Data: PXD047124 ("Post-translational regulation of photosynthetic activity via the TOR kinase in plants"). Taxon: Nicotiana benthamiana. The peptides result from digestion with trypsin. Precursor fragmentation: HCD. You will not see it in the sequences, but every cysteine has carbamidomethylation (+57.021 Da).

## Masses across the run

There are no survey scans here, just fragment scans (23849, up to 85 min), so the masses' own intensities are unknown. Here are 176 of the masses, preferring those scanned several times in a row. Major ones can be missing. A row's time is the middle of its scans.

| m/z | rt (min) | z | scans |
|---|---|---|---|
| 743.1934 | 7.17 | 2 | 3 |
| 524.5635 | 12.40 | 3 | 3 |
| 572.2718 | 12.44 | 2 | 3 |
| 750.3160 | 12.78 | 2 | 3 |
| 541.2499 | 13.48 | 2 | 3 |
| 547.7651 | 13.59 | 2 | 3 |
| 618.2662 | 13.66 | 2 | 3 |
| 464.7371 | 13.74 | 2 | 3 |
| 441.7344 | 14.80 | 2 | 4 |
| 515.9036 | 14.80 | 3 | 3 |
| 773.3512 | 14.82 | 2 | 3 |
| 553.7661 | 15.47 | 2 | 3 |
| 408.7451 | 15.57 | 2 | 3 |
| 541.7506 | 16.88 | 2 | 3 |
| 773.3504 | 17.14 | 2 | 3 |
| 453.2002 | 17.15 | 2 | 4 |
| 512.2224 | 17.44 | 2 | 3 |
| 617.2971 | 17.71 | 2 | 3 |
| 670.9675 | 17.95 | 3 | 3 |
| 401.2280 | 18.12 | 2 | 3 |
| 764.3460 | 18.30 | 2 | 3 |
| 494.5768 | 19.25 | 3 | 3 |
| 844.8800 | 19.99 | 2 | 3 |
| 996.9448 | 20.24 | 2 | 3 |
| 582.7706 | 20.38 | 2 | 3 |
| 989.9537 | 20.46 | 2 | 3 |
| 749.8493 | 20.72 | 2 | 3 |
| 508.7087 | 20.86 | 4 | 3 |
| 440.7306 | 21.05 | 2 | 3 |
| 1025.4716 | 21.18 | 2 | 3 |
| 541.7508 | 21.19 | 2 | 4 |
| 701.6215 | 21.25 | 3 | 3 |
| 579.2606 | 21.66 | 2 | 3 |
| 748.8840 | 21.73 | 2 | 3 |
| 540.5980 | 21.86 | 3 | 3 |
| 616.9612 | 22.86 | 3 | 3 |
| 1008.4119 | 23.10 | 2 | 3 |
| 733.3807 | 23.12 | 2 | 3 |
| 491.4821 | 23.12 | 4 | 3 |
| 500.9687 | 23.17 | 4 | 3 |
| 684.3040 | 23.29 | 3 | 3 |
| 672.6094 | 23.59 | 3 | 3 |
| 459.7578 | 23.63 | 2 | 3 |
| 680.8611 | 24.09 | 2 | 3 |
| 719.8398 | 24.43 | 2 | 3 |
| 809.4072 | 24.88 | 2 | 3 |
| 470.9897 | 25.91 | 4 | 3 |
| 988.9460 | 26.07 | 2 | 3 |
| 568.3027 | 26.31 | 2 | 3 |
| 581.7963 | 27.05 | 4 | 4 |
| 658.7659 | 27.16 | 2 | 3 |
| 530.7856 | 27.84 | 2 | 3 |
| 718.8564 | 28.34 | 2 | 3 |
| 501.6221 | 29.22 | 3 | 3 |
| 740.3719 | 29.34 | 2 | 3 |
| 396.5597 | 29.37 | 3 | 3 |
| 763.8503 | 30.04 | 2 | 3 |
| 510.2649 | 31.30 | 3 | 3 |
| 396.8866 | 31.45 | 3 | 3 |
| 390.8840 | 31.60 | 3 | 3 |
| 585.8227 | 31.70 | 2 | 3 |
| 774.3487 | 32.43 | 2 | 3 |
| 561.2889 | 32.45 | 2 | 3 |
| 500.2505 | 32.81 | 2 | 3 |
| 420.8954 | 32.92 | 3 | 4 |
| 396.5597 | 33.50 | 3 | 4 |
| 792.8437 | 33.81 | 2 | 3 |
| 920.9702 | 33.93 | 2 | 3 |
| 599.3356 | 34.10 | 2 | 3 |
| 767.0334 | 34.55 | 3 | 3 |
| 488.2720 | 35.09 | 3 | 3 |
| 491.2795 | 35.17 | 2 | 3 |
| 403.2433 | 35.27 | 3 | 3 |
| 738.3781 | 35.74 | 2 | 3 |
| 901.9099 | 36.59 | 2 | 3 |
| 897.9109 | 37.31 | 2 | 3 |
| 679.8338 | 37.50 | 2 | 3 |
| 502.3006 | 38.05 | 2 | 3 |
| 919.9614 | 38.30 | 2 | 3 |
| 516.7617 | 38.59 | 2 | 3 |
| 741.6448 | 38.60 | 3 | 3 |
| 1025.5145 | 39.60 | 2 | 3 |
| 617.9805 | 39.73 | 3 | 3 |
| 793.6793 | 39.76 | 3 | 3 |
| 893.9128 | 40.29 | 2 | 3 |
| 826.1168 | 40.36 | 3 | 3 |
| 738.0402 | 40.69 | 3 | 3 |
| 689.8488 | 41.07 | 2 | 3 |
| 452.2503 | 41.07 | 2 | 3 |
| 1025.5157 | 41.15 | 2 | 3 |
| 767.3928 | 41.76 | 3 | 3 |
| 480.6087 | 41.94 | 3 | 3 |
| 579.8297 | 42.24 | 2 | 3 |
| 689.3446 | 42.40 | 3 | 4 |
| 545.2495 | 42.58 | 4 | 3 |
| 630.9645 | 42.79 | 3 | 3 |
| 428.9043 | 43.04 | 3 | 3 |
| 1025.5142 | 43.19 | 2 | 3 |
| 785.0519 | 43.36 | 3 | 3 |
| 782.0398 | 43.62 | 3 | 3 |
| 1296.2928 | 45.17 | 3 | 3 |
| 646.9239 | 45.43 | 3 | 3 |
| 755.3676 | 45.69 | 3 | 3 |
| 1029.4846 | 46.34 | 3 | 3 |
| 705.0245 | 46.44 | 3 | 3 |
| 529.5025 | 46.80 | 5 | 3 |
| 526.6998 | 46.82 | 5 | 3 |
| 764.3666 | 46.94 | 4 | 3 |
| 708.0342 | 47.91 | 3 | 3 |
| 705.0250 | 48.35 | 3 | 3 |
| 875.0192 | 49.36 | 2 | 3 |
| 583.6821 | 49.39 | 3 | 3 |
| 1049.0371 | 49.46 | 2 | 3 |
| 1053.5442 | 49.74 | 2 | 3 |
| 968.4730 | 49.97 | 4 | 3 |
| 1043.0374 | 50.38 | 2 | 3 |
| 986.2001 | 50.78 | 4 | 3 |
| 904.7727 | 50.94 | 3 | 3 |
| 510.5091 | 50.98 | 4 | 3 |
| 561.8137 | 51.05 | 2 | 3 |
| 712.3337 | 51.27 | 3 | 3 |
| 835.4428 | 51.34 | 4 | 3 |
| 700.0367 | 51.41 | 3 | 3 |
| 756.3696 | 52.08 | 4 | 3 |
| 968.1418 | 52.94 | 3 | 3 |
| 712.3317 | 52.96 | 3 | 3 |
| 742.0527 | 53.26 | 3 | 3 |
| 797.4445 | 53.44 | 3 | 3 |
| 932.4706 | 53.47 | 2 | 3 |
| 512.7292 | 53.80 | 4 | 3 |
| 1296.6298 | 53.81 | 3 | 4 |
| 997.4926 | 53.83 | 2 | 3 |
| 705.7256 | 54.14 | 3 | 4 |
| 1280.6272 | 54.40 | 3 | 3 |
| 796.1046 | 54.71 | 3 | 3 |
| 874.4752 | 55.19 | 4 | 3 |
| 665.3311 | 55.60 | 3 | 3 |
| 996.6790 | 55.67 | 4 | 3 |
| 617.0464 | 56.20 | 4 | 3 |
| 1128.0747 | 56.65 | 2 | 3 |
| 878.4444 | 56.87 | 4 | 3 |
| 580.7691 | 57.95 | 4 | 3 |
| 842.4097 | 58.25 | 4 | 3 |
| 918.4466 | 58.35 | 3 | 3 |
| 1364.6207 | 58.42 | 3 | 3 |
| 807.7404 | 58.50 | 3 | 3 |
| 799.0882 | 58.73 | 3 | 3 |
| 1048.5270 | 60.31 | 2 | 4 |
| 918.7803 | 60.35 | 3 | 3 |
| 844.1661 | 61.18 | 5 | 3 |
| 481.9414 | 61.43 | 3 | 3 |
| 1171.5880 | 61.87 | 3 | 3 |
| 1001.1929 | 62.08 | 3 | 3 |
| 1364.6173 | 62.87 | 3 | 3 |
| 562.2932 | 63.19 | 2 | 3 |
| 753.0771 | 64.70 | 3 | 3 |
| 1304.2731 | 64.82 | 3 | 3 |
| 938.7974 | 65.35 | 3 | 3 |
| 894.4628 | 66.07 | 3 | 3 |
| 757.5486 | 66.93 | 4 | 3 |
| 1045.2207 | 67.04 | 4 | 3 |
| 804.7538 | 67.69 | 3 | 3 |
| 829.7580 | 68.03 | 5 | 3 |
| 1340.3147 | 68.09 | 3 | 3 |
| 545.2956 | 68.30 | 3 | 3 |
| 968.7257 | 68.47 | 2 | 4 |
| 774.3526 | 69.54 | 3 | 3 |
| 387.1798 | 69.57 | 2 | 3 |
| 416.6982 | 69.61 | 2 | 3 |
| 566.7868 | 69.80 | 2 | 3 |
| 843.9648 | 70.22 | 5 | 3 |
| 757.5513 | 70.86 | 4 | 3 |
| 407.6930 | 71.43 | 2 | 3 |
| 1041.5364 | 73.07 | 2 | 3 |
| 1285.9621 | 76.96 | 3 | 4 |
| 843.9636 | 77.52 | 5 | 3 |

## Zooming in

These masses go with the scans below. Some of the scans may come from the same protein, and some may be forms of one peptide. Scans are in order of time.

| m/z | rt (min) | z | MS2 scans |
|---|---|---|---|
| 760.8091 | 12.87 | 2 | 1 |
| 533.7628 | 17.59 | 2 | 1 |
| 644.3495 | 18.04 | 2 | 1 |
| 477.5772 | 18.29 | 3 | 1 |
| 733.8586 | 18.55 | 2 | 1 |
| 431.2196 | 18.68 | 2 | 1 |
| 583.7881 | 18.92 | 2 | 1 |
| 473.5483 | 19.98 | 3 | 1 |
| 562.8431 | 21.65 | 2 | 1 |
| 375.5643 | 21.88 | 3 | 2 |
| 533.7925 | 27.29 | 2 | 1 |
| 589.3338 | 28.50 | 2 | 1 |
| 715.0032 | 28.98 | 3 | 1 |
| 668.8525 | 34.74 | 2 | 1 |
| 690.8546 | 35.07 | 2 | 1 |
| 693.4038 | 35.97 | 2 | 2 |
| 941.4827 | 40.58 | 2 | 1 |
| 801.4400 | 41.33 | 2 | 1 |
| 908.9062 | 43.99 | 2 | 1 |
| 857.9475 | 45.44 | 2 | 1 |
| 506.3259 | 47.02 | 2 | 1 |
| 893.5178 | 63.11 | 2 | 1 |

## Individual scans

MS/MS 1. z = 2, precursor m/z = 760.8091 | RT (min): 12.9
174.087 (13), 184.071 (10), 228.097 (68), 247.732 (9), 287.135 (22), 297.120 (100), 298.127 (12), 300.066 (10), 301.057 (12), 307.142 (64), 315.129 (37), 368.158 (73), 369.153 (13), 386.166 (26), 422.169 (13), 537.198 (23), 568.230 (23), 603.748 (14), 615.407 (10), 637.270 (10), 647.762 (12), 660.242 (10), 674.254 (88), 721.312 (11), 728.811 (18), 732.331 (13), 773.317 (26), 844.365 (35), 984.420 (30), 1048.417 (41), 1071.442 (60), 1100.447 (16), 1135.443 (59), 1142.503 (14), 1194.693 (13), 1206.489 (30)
Likeliest peptide: [Acetyl]-ANSASGM[Oxidation]AVHDDCK 0.99
Labelled peaks: {"228.10": "b2", "287.14": "a3", "297.12": "b3-18", "307.14": "y2", "315.13": "b3", "368.16": "b4-18", "386.17": "b4", "422.17": "y3", "537.20": "y4", "568.23": "y10(2+)", "603.75": "y11(2+)", "674.25": "y5", "728.81": "precursor-64(2+)", "773.32": "y6", "844.37": "y7", "984.42": "b10", "1048.42": "y9", "1135.44": "y10", "1206.49": "y11"}

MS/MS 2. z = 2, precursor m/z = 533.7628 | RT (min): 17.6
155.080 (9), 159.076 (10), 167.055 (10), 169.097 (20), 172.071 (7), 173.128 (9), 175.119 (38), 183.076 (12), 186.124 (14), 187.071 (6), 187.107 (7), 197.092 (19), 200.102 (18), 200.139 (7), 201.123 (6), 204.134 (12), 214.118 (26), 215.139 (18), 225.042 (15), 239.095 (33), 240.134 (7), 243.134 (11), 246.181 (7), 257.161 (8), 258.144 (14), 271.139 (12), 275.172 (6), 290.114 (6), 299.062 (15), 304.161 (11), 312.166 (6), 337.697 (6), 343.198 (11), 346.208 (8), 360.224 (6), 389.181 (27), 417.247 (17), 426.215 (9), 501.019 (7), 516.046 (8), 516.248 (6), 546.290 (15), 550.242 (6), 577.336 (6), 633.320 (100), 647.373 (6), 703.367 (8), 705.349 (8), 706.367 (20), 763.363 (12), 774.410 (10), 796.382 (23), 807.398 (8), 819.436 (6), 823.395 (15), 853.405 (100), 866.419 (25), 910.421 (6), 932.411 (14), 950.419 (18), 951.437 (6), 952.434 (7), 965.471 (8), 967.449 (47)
Likeliest peptide: VNGYSEIER 0.99
Labelled peaks: {"172.07": "int. NG", "175.12": "y1", "186.12": "a2", "197.09": "b2-17", "214.12": "b2", "215.14": "int. EI-28", "243.13": "int. EI", "271.14": "b3", "304.16": "y2", "417.25": "y3", "546.29": "y4", "633.32": "y5", "763.36": "b7", "796.38": "y6", "853.41": "y7", "950.42": "y8-17", "967.45": "y8"}

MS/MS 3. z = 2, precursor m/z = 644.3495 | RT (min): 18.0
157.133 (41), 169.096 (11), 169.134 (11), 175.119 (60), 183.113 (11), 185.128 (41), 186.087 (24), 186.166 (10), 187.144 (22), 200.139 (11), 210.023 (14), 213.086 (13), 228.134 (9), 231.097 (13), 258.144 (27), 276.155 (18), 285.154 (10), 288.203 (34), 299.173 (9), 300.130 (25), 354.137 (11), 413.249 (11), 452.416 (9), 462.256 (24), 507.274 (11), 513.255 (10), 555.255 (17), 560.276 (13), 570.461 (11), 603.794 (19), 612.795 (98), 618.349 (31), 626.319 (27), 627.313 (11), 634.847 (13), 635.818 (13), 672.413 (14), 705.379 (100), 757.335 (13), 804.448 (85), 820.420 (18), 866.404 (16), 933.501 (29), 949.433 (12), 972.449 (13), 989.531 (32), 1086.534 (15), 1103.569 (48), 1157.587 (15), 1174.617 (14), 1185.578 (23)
Likeliest peptide: IANGQVSGVSVEK 0.99
Labelled peaks: {"157.13": "a2", "185.13": "b2", "186.09": "int. AN", "200.14": "int. QV-28", "228.13": "int. QV", "258.14": "y2-18", "276.16": "y2", "299.17": "b3", "300.13": "int. NGQ", "462.26": "y4", "618.35": "y6", "705.38": "y7", "804.45": "y8", "989.53": "y10", "1086.53": "y11-17", "1103.57": "y11", "1157.59": "y12-17", "1174.62": "y12"}

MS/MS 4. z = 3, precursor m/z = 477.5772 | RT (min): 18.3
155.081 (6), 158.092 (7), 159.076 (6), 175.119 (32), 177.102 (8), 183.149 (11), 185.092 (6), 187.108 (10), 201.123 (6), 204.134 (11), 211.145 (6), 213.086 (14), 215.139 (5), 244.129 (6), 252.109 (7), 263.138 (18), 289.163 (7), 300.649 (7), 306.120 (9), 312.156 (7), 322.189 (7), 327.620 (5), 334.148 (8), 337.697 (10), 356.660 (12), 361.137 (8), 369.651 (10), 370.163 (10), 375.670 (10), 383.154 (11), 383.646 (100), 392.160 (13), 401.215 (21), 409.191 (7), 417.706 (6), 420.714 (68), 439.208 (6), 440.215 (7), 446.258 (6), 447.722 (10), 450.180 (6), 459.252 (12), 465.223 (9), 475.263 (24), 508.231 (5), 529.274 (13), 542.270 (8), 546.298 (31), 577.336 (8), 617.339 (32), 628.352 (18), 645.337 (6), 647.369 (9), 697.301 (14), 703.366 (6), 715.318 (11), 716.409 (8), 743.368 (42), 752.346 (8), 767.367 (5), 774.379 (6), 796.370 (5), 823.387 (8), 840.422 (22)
Likeliest peptide: VHNNYSVAASVNR 0.99
Labelled peaks: {"158.09": "y1-17", "175.12": "y1", "289.16": "y2", "334.15": "b3-17", "392.16": "int. NNY", "465.22": "b4", "475.26": "y4", "529.27": "y5-17", "546.30": "y5", "617.34": "y6", "697.30": "b6-18", "715.32": "b6", "716.41": "y7", "796.37": "b7-18"}

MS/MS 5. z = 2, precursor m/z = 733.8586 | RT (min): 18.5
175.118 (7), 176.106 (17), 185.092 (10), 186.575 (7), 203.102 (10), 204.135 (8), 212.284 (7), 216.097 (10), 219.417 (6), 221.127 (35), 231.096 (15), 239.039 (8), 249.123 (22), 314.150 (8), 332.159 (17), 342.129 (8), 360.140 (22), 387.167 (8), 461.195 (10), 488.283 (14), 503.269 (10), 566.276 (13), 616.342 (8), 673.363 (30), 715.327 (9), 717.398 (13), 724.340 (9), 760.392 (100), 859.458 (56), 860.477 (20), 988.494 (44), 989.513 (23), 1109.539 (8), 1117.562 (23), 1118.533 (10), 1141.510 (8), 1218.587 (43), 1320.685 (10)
Likeliest peptide: FTTEEVSGQNQVK 0.99
Labelled peaks: {"185.09": "int. TT-18", "203.10": "int. TT", "221.13": "a2", "231.10": "int. TE", "249.12": "b2", "332.16": "b3-18", "342.13": "int. TEE-18", "360.14": "int. TEE", "461.20": "b4-18", "488.28": "y4", "616.34": "y5", "673.36": "y6", "760.39": "y7", "859.46": "y8", "988.49": "y9", "1117.56": "y10", "1218.59": "y11"}

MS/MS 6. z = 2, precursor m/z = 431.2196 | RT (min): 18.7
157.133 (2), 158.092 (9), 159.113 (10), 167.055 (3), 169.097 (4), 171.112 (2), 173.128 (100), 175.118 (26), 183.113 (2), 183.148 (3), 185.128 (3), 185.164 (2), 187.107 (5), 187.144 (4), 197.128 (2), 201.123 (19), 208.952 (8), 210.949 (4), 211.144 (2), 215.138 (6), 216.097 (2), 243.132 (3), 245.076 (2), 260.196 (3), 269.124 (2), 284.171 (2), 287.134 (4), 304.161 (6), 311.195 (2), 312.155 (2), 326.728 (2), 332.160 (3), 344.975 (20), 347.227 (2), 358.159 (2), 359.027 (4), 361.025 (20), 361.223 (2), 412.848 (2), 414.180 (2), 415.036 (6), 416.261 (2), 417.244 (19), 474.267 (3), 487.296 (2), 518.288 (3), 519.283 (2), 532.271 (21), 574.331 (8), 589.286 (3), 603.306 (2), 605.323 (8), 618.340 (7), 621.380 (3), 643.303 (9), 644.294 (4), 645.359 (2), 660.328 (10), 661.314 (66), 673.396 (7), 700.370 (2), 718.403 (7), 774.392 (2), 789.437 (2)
Likeliest peptide: SLEDIER 0.99
Labelled peaks: {"158.09": "y1-17", "173.13": "a2", "175.12": "y1", "183.11": "b2-18", "201.12": "b2", "215.14": "int. LE-28", "243.13": "int. LE", "245.08": "int. ED", "287.13": "y2-17", "304.16": "y2", "312.16": "b3-18", "358.16": "int. LED", "417.24": "y3", "532.27": "y4", "643.30": "y5-18", "661.31": "y5", "774.39": "y6"}

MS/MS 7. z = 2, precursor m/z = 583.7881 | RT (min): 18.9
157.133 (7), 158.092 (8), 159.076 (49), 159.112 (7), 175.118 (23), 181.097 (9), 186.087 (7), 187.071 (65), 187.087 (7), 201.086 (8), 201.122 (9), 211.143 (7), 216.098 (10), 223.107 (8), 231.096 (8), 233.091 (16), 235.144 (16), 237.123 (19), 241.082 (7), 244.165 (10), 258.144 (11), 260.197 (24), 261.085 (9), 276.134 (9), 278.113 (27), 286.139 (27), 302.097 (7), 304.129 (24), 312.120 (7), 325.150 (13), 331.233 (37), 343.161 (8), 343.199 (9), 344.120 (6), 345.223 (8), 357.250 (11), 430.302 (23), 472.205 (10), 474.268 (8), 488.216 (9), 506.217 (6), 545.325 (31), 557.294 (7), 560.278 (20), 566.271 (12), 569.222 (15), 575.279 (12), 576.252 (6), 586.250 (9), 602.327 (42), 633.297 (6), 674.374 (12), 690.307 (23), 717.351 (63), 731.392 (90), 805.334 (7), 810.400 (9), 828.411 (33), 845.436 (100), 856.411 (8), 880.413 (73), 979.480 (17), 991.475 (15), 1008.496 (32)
Likeliest peptide: GTYNGEDVAIK 0.99
Labelled peaks: {"159.08": "b2", "260.20": "y2", "286.14": "int. DVA", "302.10": "int. GED", "304.13": "b3-18", "331.23": "y3", "430.30": "y4", "545.33": "y5", "575.28": "precursor-17(2+)", "674.37": "y6", "731.39": "y7", "828.41": "y8-17", "845.44": "y8", "991.48": "y9-17", "1008.50": "y9"}

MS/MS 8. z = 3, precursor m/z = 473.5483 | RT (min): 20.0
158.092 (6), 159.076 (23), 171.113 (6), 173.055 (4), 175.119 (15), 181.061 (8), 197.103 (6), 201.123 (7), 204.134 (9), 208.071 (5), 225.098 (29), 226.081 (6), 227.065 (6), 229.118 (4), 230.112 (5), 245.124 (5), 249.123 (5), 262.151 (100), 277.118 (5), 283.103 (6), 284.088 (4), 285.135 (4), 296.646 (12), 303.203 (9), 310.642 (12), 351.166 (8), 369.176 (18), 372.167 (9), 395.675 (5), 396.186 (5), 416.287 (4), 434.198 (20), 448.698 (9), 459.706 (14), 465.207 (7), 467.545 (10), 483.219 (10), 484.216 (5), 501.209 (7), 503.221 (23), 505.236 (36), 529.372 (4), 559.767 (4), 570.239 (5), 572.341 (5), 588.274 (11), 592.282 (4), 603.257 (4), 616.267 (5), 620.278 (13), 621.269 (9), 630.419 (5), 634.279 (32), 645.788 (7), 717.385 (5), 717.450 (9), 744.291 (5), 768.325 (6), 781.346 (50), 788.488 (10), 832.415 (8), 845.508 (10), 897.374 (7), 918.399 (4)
Likeliest peptide: QN[Deamidated]GISHFEAGDSR 0.98
Labelled peaks: {"158.09": "y1-17", "171.11": "int. GI", "173.06": "int. N[Deamidated]G", "175.12": "y1", "197.10": "int. SH-28", "201.12": "int. IS", "225.10": "int. SH", "226.08": "b2-18", "227.07": "b2-17", "245.12": "y2-17", "249.12": "int. FE-28", "262.15": "y2", "277.12": "int. FE", "283.10": "b3-18", "284.09": "b3-17", "285.14": "int. HF", "310.64": "b6-18(2+)", "372.17": "int. SHF", "396.19": "b4-18", "434.20": "y4", "448.70": "b8-18(2+)", "459.71": "y8(2+)", "467.55": "precursor-18(3+)", "483.22": "b5-18", "484.22": "b9-18(2+)", "501.21": "int. SHFE", "503.22": "y9(2+)", "505.24": "y5", "559.77": "y10(2+)", "570.24": "b11-18(2+)", "588.27": "y11(2+)", "616.27": "y6-18", "620.28": "b6-18", "634.28": "y6", "645.79": "y12(2+)", "768.33": "b7-17", "781.35": "y7", "897.37": "b8-17", "918.40": "y8"}

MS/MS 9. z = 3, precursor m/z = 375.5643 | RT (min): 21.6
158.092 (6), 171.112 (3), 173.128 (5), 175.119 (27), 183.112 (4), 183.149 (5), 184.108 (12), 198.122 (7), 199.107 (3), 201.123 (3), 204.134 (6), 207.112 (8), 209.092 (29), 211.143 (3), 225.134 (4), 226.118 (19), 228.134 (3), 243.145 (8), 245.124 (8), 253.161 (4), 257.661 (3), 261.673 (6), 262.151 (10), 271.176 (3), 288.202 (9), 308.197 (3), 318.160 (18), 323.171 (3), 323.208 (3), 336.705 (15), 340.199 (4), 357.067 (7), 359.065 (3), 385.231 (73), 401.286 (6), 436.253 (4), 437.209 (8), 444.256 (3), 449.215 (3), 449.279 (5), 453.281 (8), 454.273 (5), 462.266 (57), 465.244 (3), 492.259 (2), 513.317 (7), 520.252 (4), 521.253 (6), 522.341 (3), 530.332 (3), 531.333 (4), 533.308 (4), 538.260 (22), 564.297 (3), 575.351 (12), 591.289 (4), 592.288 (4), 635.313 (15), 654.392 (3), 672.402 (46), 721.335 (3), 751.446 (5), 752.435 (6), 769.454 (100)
Likeliest peptide: INKPPLSLSR 0.99
Labelled peaks: {"158.09": "y1-17", "173.13": "int. LS-28", "175.12": "y1", "183.11": "int. LS-18", "183.15": "int. PL-28", "201.12": "int. LS", "211.14": "int. PL", "228.13": "b2", "243.15": "int. NK", "245.12": "y2-17", "262.15": "y2", "308.20": "int. PPL", "323.21": "b6-18(2+)", "336.71": "y6(2+)", "340.20": "int. NKP", "385.23": "y7(2+)", "436.25": "b4-17", "444.26": "y4-18", "449.28": "y8(2+)", "453.28": "b4", "462.27": "y4", "533.31": "b5-17", "575.35": "y5", "654.39": "y6-18", "672.40": "y6", "751.45": "y7-18", "752.44": "y7-17", "769.45": "y7"}
Looks chimeric with: YREAAEIIR [z=3] - y2 288.20, y3 401.29, b3 449.22, b4 520.25, y4 530.33, b5 591.29

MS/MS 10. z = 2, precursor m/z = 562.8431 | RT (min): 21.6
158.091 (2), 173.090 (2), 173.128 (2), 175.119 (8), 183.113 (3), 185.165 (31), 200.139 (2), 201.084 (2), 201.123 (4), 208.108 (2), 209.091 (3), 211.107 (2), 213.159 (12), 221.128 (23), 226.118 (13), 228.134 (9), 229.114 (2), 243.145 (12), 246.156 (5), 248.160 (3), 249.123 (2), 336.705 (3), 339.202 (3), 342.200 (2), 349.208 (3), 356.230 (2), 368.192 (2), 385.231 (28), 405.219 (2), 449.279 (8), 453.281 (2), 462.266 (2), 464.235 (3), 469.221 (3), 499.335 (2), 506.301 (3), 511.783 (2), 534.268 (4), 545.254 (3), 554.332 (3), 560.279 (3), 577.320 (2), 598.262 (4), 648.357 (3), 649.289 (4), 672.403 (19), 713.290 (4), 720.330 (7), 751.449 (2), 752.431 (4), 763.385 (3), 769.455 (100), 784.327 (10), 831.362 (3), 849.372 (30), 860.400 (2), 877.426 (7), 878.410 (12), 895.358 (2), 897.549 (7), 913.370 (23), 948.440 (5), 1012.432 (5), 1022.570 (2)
The same neutral mass as scan 9, at another charge and at about the same time. The peaks in common include that scan's b4, y1, y4, y6, y6(2+), y7, y7(2+) and y8(2+).
Likeliest peptide: INKPPLSLSR 0.99
Labelled peaks: {"158.09": "y1-17", "173.13": "int. LS-28", "175.12": "y1", "183.11": "int. LS-18", "200.14": "a2", "201.12": "int. LS", "211.11": "b2-17", "228.13": "b2", "243.15": "int. NK", "336.71": "y6(2+)", "339.20": "b3-17", "356.23": "b3", "385.23": "y7(2+)", "449.28": "y8(2+)", "453.28": "b4", "462.27": "y4", "506.30": "y9(2+)", "554.33": "precursor-17(2+)", "672.40": "y6", "751.45": "y7-18", "752.43": "y7-17", "769.46": "y7", "897.55": "y8"}
Looks chimeric with: TFNDALDTTK [z=2] - y2 248.16, b2 249.12, y3 349.21, y4 464.24, y5 577.32, y6 648.36, y7 763.39, y8 877.43

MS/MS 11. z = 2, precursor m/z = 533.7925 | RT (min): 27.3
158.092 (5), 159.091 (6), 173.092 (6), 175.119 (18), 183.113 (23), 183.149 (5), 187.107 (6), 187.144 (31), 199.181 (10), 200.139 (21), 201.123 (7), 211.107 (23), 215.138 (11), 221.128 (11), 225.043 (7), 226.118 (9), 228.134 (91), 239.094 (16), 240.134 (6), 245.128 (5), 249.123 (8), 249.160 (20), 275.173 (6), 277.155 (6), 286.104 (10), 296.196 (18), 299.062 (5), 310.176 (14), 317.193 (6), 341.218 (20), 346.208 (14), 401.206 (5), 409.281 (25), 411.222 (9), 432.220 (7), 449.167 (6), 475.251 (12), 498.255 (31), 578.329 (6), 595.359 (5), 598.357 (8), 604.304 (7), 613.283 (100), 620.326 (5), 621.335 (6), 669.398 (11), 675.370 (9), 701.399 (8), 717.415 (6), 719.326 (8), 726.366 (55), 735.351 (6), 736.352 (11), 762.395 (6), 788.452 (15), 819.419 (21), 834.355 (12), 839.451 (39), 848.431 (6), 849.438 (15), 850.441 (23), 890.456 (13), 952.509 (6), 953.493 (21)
Likeliest peptide: LNLIN[Deamidated]STYK 0.99
Labelled peaks: {"200.14": "a2", "211.11": "b2-17", "228.13": "b2", "310.18": "y2", "341.22": "b3", "411.22": "y3", "498.26": "y4", "613.28": "y5", "726.37": "y6", "839.45": "y7", "953.49": "y8"}

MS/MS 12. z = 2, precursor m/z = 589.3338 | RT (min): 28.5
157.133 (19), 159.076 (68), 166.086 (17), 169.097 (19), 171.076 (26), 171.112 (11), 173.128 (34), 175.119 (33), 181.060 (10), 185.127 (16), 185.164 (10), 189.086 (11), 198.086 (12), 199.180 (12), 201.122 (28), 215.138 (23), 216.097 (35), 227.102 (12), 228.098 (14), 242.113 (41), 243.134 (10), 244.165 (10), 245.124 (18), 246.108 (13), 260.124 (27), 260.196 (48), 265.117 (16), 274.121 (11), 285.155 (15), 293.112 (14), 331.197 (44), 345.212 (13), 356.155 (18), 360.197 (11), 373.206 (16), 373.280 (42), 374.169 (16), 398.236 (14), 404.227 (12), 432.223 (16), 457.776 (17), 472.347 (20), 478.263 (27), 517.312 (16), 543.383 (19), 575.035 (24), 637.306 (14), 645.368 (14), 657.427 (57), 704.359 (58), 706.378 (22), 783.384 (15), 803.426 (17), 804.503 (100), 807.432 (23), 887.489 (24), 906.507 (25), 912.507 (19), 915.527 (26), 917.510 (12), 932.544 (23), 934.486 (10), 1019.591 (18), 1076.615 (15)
Likeliest peptide: TGSQFNAVILK 0.99
Labelled peaks: {"159.08": "b2", "228.10": "b3-18", "246.11": "b3", "260.20": "y2", "285.16": "int. NAV", "356.16": "b4-18", "373.28": "y3", "374.17": "b4", "398.24": "int. NAVI", "432.22": "int. FNAV", "472.35": "y4", "543.38": "y5", "657.43": "y6", "804.50": "y7", "915.53": "y8-17", "932.54": "y8", "1019.59": "y9", "1076.62": "y10"}

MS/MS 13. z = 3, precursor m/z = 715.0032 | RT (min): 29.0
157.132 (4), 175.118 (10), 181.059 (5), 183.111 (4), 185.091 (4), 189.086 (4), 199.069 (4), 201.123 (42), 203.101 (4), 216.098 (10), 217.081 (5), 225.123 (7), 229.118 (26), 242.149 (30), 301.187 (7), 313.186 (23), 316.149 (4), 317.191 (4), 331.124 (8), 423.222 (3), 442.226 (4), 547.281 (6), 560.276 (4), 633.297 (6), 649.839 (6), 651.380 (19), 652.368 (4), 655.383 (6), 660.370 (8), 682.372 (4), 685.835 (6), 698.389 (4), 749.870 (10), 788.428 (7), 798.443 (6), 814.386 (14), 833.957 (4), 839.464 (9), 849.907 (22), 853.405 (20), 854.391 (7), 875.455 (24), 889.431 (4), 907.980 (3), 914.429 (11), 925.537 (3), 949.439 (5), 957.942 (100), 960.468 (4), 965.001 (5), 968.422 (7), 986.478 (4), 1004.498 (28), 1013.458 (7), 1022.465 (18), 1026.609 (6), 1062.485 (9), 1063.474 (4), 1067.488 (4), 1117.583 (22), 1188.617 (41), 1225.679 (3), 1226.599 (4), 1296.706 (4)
Likeliest peptide: VESEAEQFRVN[Deamidated]GYSEIER 0.95
Labelled peaks: {"175.12": "y1", "189.09": "int. ES-28", "199.07": "int. ES-18", "201.12": "a2", "217.08": "int. ES", "229.12": "b2", "316.15": "b3", "685.84": "y11(2+)", "749.87": "y12(2+)", "814.39": "y13(2+)", "849.91": "y14(2+)", "853.41": "y7", "914.43": "y15(2+)", "949.44": "y16-17(2+)", "957.94": "y16(2+)", "968.42": "y8", "1013.46": "y17-18(2+)", "1022.47": "y17(2+)", "1067.49": "y9"}

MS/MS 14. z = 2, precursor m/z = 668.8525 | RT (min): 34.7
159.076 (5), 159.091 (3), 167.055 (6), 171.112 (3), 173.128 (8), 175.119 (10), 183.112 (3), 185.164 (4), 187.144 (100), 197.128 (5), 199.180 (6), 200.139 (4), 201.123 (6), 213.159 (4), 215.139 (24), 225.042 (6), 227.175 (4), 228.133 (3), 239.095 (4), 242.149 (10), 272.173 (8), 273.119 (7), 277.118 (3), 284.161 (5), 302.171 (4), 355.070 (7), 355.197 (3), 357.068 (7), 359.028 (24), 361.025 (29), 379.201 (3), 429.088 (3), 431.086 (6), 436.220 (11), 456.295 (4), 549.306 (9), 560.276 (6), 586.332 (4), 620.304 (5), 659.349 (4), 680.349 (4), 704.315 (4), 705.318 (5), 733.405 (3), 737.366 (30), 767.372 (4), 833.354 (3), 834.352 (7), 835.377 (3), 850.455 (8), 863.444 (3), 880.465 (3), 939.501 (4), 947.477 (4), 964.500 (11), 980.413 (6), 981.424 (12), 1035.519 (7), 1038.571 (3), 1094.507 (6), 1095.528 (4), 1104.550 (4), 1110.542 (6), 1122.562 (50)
Likeliest peptide: TISANIGMLGTMK 0.99
Labelled peaks: {"159.08": "int. SA", "171.11": "int. IG", "173.13": "int. IS-28", "183.11": "int. IS-18", "187.14": "a2", "197.13": "b2-18", "200.14": "int. NI-28", "201.12": "int. IS", "215.14": "b2", "228.13": "int. NI", "273.12": "int. SAN", "284.16": "b3-18", "302.17": "b3", "355.20": "b4-18", "379.20": "y3", "436.22": "y4", "549.31": "y5", "680.35": "y6", "737.37": "y7", "850.46": "y8", "947.48": "y9-17", "964.50": "y9", "1035.52": "y10", "1104.55": "y11-18", "1122.56": "y11"}

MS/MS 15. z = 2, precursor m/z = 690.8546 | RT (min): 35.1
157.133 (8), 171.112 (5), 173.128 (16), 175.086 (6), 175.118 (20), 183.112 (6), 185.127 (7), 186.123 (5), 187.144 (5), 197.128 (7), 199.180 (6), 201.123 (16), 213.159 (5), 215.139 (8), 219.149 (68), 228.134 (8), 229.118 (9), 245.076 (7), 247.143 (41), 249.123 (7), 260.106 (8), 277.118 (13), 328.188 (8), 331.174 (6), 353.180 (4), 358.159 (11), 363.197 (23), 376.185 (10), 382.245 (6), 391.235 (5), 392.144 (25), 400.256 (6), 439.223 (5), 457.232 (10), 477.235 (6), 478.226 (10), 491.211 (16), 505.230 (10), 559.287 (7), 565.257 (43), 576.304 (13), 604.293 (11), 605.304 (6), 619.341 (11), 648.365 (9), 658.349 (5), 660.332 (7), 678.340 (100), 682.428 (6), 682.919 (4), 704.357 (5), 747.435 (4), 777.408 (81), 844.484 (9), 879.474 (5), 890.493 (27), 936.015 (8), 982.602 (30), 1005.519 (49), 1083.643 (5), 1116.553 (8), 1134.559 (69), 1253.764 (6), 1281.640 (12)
Likeliest peptide: VFEDLVLSDTSR 0.99
Labelled peaks: {"173.13": "int. LS-28", "175.12": "y1", "183.11": "int. LS-18", "201.12": "int. LS", "213.16": "int. LV", "219.15": "a2", "229.12": "int. DL", "245.08": "int. ED", "247.14": "b2", "249.12": "int. FE-28", "277.12": "int. FE", "328.19": "int. DLV", "358.16": "int. EDL", "363.20": "y3", "376.19": "b3", "392.14": "int. FED", "457.23": "int. EDLV", "478.23": "y4", "491.21": "b4", "505.23": "int. FEDL", "565.26": "y5", "576.30": "a5", "604.29": "b5", "660.33": "y6-18", "678.34": "y6", "777.41": "y7", "890.49": "y8", "1005.52": "y9", "1116.55": "y10-18", "1134.56": "y10", "1281.64": "y11"}

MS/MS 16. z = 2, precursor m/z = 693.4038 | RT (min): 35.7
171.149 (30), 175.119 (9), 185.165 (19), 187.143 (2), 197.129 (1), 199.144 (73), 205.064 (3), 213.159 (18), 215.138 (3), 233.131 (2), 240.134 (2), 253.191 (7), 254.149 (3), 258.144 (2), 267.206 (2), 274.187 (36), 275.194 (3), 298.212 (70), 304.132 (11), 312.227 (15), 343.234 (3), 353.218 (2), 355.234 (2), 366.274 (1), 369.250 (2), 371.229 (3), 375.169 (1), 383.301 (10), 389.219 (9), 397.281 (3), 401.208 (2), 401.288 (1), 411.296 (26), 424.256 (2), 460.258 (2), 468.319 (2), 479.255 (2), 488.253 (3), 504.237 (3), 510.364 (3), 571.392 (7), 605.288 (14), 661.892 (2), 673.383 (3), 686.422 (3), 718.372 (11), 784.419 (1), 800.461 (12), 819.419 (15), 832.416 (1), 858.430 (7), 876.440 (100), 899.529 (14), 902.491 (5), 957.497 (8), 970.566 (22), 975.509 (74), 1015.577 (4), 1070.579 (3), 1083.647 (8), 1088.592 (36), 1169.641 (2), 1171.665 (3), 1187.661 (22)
Likeliest peptide: VVVIVGTITDDVR 0.99
Labelled peaks: {"171.15": "a2", "175.12": "y1", "185.17": "int. VI-28", "187.14": "int. TI-28", "197.13": "int. TI-18", "199.14": "b2", "213.16": "int. VI", "215.14": "int. TI", "240.13": "int. VGT-18", "258.14": "int. VGT", "274.19": "y2", "298.21": "b3", "312.23": "int. VVI", "369.25": "int. VIVG", "371.23": "int. IVGT", "383.30": "a4", "401.21": "y7-18(2+)", "411.30": "b4", "479.26": "y9-18(2+)", "488.25": "y9(2+)", "504.24": "y4", "510.36": "b5", "605.29": "y5", "718.37": "y6", "819.42": "y7", "858.43": "y8-18", "876.44": "y8", "957.50": "y9-18", "975.51": "y9", "1070.58": "y10-18", "1088.59": "y10", "1169.64": "y11-18", "1187.66": "y11"}

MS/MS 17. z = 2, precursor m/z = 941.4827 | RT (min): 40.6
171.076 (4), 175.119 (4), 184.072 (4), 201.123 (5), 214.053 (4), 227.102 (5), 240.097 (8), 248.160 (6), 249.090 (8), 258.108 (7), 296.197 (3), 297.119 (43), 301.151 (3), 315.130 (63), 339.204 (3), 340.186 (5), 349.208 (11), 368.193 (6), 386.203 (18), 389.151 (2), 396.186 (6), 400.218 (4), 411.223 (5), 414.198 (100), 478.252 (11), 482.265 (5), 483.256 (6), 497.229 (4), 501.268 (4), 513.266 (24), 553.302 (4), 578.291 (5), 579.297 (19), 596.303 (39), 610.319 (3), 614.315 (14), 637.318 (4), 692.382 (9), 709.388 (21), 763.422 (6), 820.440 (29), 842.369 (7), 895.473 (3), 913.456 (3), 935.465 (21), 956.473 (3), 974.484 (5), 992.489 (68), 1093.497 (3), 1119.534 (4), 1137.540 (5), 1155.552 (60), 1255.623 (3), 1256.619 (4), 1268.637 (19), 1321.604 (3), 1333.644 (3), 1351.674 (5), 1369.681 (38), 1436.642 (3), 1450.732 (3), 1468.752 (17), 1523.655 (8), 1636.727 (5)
Likeliest peptide: GALGTLNSCLNNELHLR 0.90
Labelled peaks: {"175.12": "y1", "400.22": "b5", "610.32": "b7-17", "763.42": "y6-18", "895.47": "y7", "1255.62": "y10", "1256.62": "y10+i"}

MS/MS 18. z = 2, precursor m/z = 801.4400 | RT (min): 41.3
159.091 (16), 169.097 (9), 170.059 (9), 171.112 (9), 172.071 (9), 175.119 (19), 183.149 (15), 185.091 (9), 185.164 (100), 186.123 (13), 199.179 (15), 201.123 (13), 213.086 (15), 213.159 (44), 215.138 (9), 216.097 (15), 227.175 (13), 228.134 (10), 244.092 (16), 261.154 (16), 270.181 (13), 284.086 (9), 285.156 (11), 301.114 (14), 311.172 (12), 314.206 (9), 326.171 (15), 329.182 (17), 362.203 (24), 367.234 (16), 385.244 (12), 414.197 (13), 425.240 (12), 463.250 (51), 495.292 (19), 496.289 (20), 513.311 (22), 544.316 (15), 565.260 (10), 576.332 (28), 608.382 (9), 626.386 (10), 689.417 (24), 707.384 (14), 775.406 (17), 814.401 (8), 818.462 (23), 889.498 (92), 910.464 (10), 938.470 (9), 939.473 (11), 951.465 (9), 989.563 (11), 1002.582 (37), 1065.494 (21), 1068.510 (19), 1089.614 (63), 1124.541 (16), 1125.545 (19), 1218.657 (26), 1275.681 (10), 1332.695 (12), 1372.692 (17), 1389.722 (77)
Likeliest peptide: VLGNESIAELLTTNK 0.99
Labelled peaks: {"171.11": "int. LG", "172.07": "int. GN", "185.16": "a2", "199.18": "int. LL-28", "201.12": "int. SI", "213.16": "b2", "215.14": "int. LT", "216.10": "int. TN", "227.18": "int. LL", "244.09": "int. NE", "261.15": "y2", "270.18": "b3", "285.16": "int. LGN", "301.11": "int. GNE", "362.20": "y3", "414.20": "int. LGNE", "463.25": "y4", "576.33": "y5", "689.42": "y6", "818.46": "y7", "889.50": "y8", "1002.58": "y9", "1089.61": "y10", "1218.66": "y11", "1332.70": "y12", "1372.69": "y13-17", "1389.72": "y13"}

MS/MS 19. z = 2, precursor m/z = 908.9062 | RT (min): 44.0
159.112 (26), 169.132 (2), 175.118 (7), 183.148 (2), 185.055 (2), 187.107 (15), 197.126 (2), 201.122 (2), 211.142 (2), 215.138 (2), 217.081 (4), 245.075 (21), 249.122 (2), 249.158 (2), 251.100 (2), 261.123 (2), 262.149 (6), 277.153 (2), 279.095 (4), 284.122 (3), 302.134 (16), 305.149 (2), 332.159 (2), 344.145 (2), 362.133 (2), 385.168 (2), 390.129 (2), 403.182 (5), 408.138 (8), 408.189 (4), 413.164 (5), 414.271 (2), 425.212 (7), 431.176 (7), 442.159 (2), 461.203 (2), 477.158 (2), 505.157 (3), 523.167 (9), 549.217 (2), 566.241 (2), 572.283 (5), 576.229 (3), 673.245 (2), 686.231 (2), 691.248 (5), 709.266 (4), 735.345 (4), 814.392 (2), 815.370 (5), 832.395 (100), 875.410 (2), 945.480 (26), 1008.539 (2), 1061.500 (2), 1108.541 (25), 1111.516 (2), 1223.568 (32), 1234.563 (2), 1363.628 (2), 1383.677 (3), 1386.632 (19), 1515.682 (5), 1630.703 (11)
Likeliest peptide: SIDDYDYLPYFYSR 0.75
Labelled peaks: {"175.12": "y1", "183.15": "int. LP-28", "201.12": "b2", "211.14": "int. LP", "249.16": "int. YL-28", "251.10": "int. YS", "261.12": "int. PY", "262.15": "y2", "277.15": "int. YL", "279.10": "int. DY", "344.15": "int. IDD", "403.18": "a4", "408.19": "y3-17", "413.16": "b4-18", "425.21": "y3", "431.18": "b4", "442.16": "int. YDY", "572.28": "y4", "576.23": "b5-18", "691.25": "b6-18", "709.27": "b6", "735.35": "y5", "814.39": "y6-18", "815.37": "y6-17", "832.40": "y6", "945.48": "y7", "1108.54": "y8", "1223.57": "y9", "1386.63": "y10"}

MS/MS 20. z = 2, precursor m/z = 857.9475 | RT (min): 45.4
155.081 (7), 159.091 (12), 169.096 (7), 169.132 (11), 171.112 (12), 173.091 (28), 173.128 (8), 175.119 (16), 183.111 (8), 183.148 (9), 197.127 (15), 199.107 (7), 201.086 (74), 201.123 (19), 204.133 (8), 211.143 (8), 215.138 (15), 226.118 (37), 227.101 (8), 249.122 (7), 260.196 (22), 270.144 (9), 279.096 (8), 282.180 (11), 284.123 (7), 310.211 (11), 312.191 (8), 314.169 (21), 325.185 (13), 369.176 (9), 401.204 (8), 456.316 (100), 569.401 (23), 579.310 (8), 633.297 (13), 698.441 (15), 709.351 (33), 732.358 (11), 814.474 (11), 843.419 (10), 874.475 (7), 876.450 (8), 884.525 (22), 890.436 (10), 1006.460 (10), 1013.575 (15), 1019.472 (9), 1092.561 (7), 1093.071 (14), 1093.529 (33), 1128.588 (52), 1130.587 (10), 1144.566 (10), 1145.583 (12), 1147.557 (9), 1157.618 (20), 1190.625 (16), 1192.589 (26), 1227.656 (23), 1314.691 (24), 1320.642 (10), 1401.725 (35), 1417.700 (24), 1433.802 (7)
Likeliest peptide: AEISSVDEWELPVLK 0.90; or AELSSVDEWELPVLK 0.05
The sequence fits with Ile and with Leu.
Labelled peaks (best match): {"159.09": "W immonium", "169.13": "int. PV-28", "173.09": "a2", "173.13": "int. IS-28", "183.11": "int. IS-18", "183.15": "int. LP-28", "197.13": "int. PV", "201.09": "b2", "201.12": "int. IS", "211.14": "int. LP", "260.20": "y2", "310.21": "int. LPV", "314.17": "b3", "401.20": "b4", "456.32": "y4", "569.40": "y5", "698.44": "y6", "884.53": "y7", "1013.58": "y8", "1128.59": "y9", "1227.66": "y10", "1314.69": "y11", "1401.73": "y12"}

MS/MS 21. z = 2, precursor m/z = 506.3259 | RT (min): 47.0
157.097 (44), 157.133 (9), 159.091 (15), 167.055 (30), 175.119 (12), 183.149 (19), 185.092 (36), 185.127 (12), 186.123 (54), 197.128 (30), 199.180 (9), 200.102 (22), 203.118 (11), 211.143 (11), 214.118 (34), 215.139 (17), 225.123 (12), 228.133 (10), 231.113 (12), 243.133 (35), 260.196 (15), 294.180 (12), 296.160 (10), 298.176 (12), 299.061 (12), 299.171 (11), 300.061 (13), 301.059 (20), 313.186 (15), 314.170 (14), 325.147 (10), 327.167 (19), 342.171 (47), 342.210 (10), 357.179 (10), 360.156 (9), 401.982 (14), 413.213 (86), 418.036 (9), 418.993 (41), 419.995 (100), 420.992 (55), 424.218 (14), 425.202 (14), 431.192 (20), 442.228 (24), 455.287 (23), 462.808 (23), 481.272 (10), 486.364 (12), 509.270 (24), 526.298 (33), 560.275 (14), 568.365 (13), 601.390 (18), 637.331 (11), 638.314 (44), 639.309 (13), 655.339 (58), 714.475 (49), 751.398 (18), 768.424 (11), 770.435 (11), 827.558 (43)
Likeliest peptide: SPLLDLLIK 0.80; or SPLIDLLIK 0.20
The sequence fits with Ile and with Leu.
Labelled peaks (best match): {"157.10": "a2", "185.09": "b2", "260.20": "y2", "298.18": "b3", "462.81": "y8(2+)", "486.36": "y4", "601.39": "y5", "714.48": "y6", "827.56": "y7"}

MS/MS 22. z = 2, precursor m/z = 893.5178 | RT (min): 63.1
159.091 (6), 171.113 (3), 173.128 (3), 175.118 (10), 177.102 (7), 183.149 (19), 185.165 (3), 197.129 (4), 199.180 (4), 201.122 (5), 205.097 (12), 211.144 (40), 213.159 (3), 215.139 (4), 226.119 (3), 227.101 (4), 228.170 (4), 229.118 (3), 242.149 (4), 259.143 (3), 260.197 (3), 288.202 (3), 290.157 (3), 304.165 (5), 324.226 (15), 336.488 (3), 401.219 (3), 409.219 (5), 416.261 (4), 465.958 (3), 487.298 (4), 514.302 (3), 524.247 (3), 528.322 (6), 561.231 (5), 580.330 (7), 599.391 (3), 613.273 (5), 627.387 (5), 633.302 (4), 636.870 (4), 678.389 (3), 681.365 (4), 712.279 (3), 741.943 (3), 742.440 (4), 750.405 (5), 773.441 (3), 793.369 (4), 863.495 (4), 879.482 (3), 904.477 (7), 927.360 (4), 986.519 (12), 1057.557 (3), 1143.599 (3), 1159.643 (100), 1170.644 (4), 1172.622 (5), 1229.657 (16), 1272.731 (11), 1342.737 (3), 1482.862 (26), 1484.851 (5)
Likeliest peptide: GFVPLLPAQLILDFSR 0.99
Labelled peaks: {"175.12": "y1", "177.10": "a2", "183.15": "int. PL-28", "197.13": "int. VP", "201.12": "int. LD-28", "205.10": "b2", "211.14": "int. PL", "229.12": "int. LD", "242.15": "int. QL", "304.17": "b3", "324.23": "int. PLL", "401.22": "b4", "409.22": "y3", "514.30": "b5", "524.25": "y4", "580.33": "y10(2+)", "599.39": "a6", "627.39": "b6", "636.87": "y11(2+)", "741.94": "y13(2+)", "742.44": "y13(2+)+i", "750.41": "y6", "863.50": "y7", "1159.64": "y10", "1272.73": "y11", "1482.86": "y13"}
Looks chimeric with: YCM[Oxidation]QLSQIQGLIGSVEEQLAQLR [z=3] - y2 288.20, y3 416.26, y4 487.30, b5 712.28, y10 1172.62, y12 1342.74

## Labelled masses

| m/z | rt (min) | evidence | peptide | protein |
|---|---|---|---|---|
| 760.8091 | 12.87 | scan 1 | [Acetyl]-ANSASGM[Oxidation]AVHDDCK | Actin-depolymerizing factor 2-like (A0A1U7W5Q9) |
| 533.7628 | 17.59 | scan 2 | VNGYSEIER | atpF |
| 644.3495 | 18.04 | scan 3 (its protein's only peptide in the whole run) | IANGQVSGVSVEK | Methyltransferase (A0A1U7VHZ1) (rests on one peptide) |
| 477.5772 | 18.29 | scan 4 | VHNNYSVAASVNR | non-specific serine/threonine protein kinase (A0A1U7Y7C5) |
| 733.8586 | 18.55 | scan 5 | FTTEEVSGQNQVK | Uncharacterized protein LOC107759207 (A0AC58RLY2) |
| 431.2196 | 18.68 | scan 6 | SLEDIER | Plastidic glucose transporter 4 (A0A1U7Y1X0) |
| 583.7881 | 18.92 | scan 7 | GTYNGEDVAIK | non-specific serine/threonine protein kinase (A0A1U7Y7C5) |
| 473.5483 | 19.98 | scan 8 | QN[Deamidated]GISHFEAGDSR | Photosystem I reaction center subunit V, chloroplastic (A0A1U7WPS2) |
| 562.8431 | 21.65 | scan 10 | INKPPLSLSR | Uncharacterized protein LOC107759207 (A0AC58RLY2) |
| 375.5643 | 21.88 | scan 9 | INKPPLSLSR | Uncharacterized protein LOC107759207 (A0AC58RLY2) |
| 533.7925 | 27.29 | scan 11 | LNLIN[Deamidated]STYK | atpF |
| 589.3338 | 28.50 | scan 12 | TGSQFNAVILK | a variant or close relative of Uncharacterized protein LOC107759207 (A0AC58RLY2) |
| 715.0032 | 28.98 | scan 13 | VESEAEQFRVN[Deamidated]GYSEIER | atpF |
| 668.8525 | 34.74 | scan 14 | TISANIGMLGTMK | atpF |
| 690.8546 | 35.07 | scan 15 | VFEDLVLSDTSR | Peroxisomal fatty acid beta-oxidation multifunctional protein AIM1 (A0A1U7YXW9) |
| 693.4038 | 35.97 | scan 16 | VVVIVGTITDDVR | Uncharacterized protein LOC107759207 (A0AC58RLY2) |
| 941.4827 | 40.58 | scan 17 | GALGTLNSCLNNELHLR | atpF |
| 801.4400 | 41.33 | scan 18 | VLGNESIAELLTTNK | Histone-lysine N-methyltransferase setd3 (A0A1U7WDT9) |
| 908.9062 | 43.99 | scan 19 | SIDDYDYLPYFYSR (uncertain) | - |
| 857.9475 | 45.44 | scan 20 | AEISSVDEWELPVLK | Protein TRIGALACTOSYLDIACYLGLYCEROL 4, chloroplastic (A0A1S3YFK1) |
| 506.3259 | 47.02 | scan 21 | SPLLDLLIK (I or L uncertain) | a variant or close relative of Peroxisomal fatty acid beta-oxidation multifunctional protein AIM1 (A0A1U7YXW9) |
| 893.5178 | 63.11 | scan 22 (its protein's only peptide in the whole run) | GFVPLLPAQLILDFSR | Protein SMG7-like (A0A1U7X3K1) (rests on one peptide) |

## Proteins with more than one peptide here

- Scans 2, 11, 13, 14 and 17: 5 peptides of ATP synthase subunit b, chloroplastic (atpF, Q3C1H3, Nicotiana sylvestris). These scans cover residues 88-105, 108-116 and 151-180 of its 184 residues.
- Scans 4 and 7: 2 peptides of non-specific serine/threonine protein kinase (LOC104245143, A0A1U7Y7C5, Nicotiana sylvestris). These scans cover residues 75-87 and 143-153 of its 406 residues.
- Scans 5, 9, 10, 12 and 16: 4 peptides of Uncharacterized protein LOC107759207 (LOC107759207, A0AC58RLY2, Nicotiana tabacum) or of its close relatives.
- Scans 15 and 21: 2 peptides of Peroxisomal fatty acid beta-oxidation multifunctional protein AIM1 (LOC104248918, A0A1U7YXW9, Nicotiana sylvestris) or of its close relatives.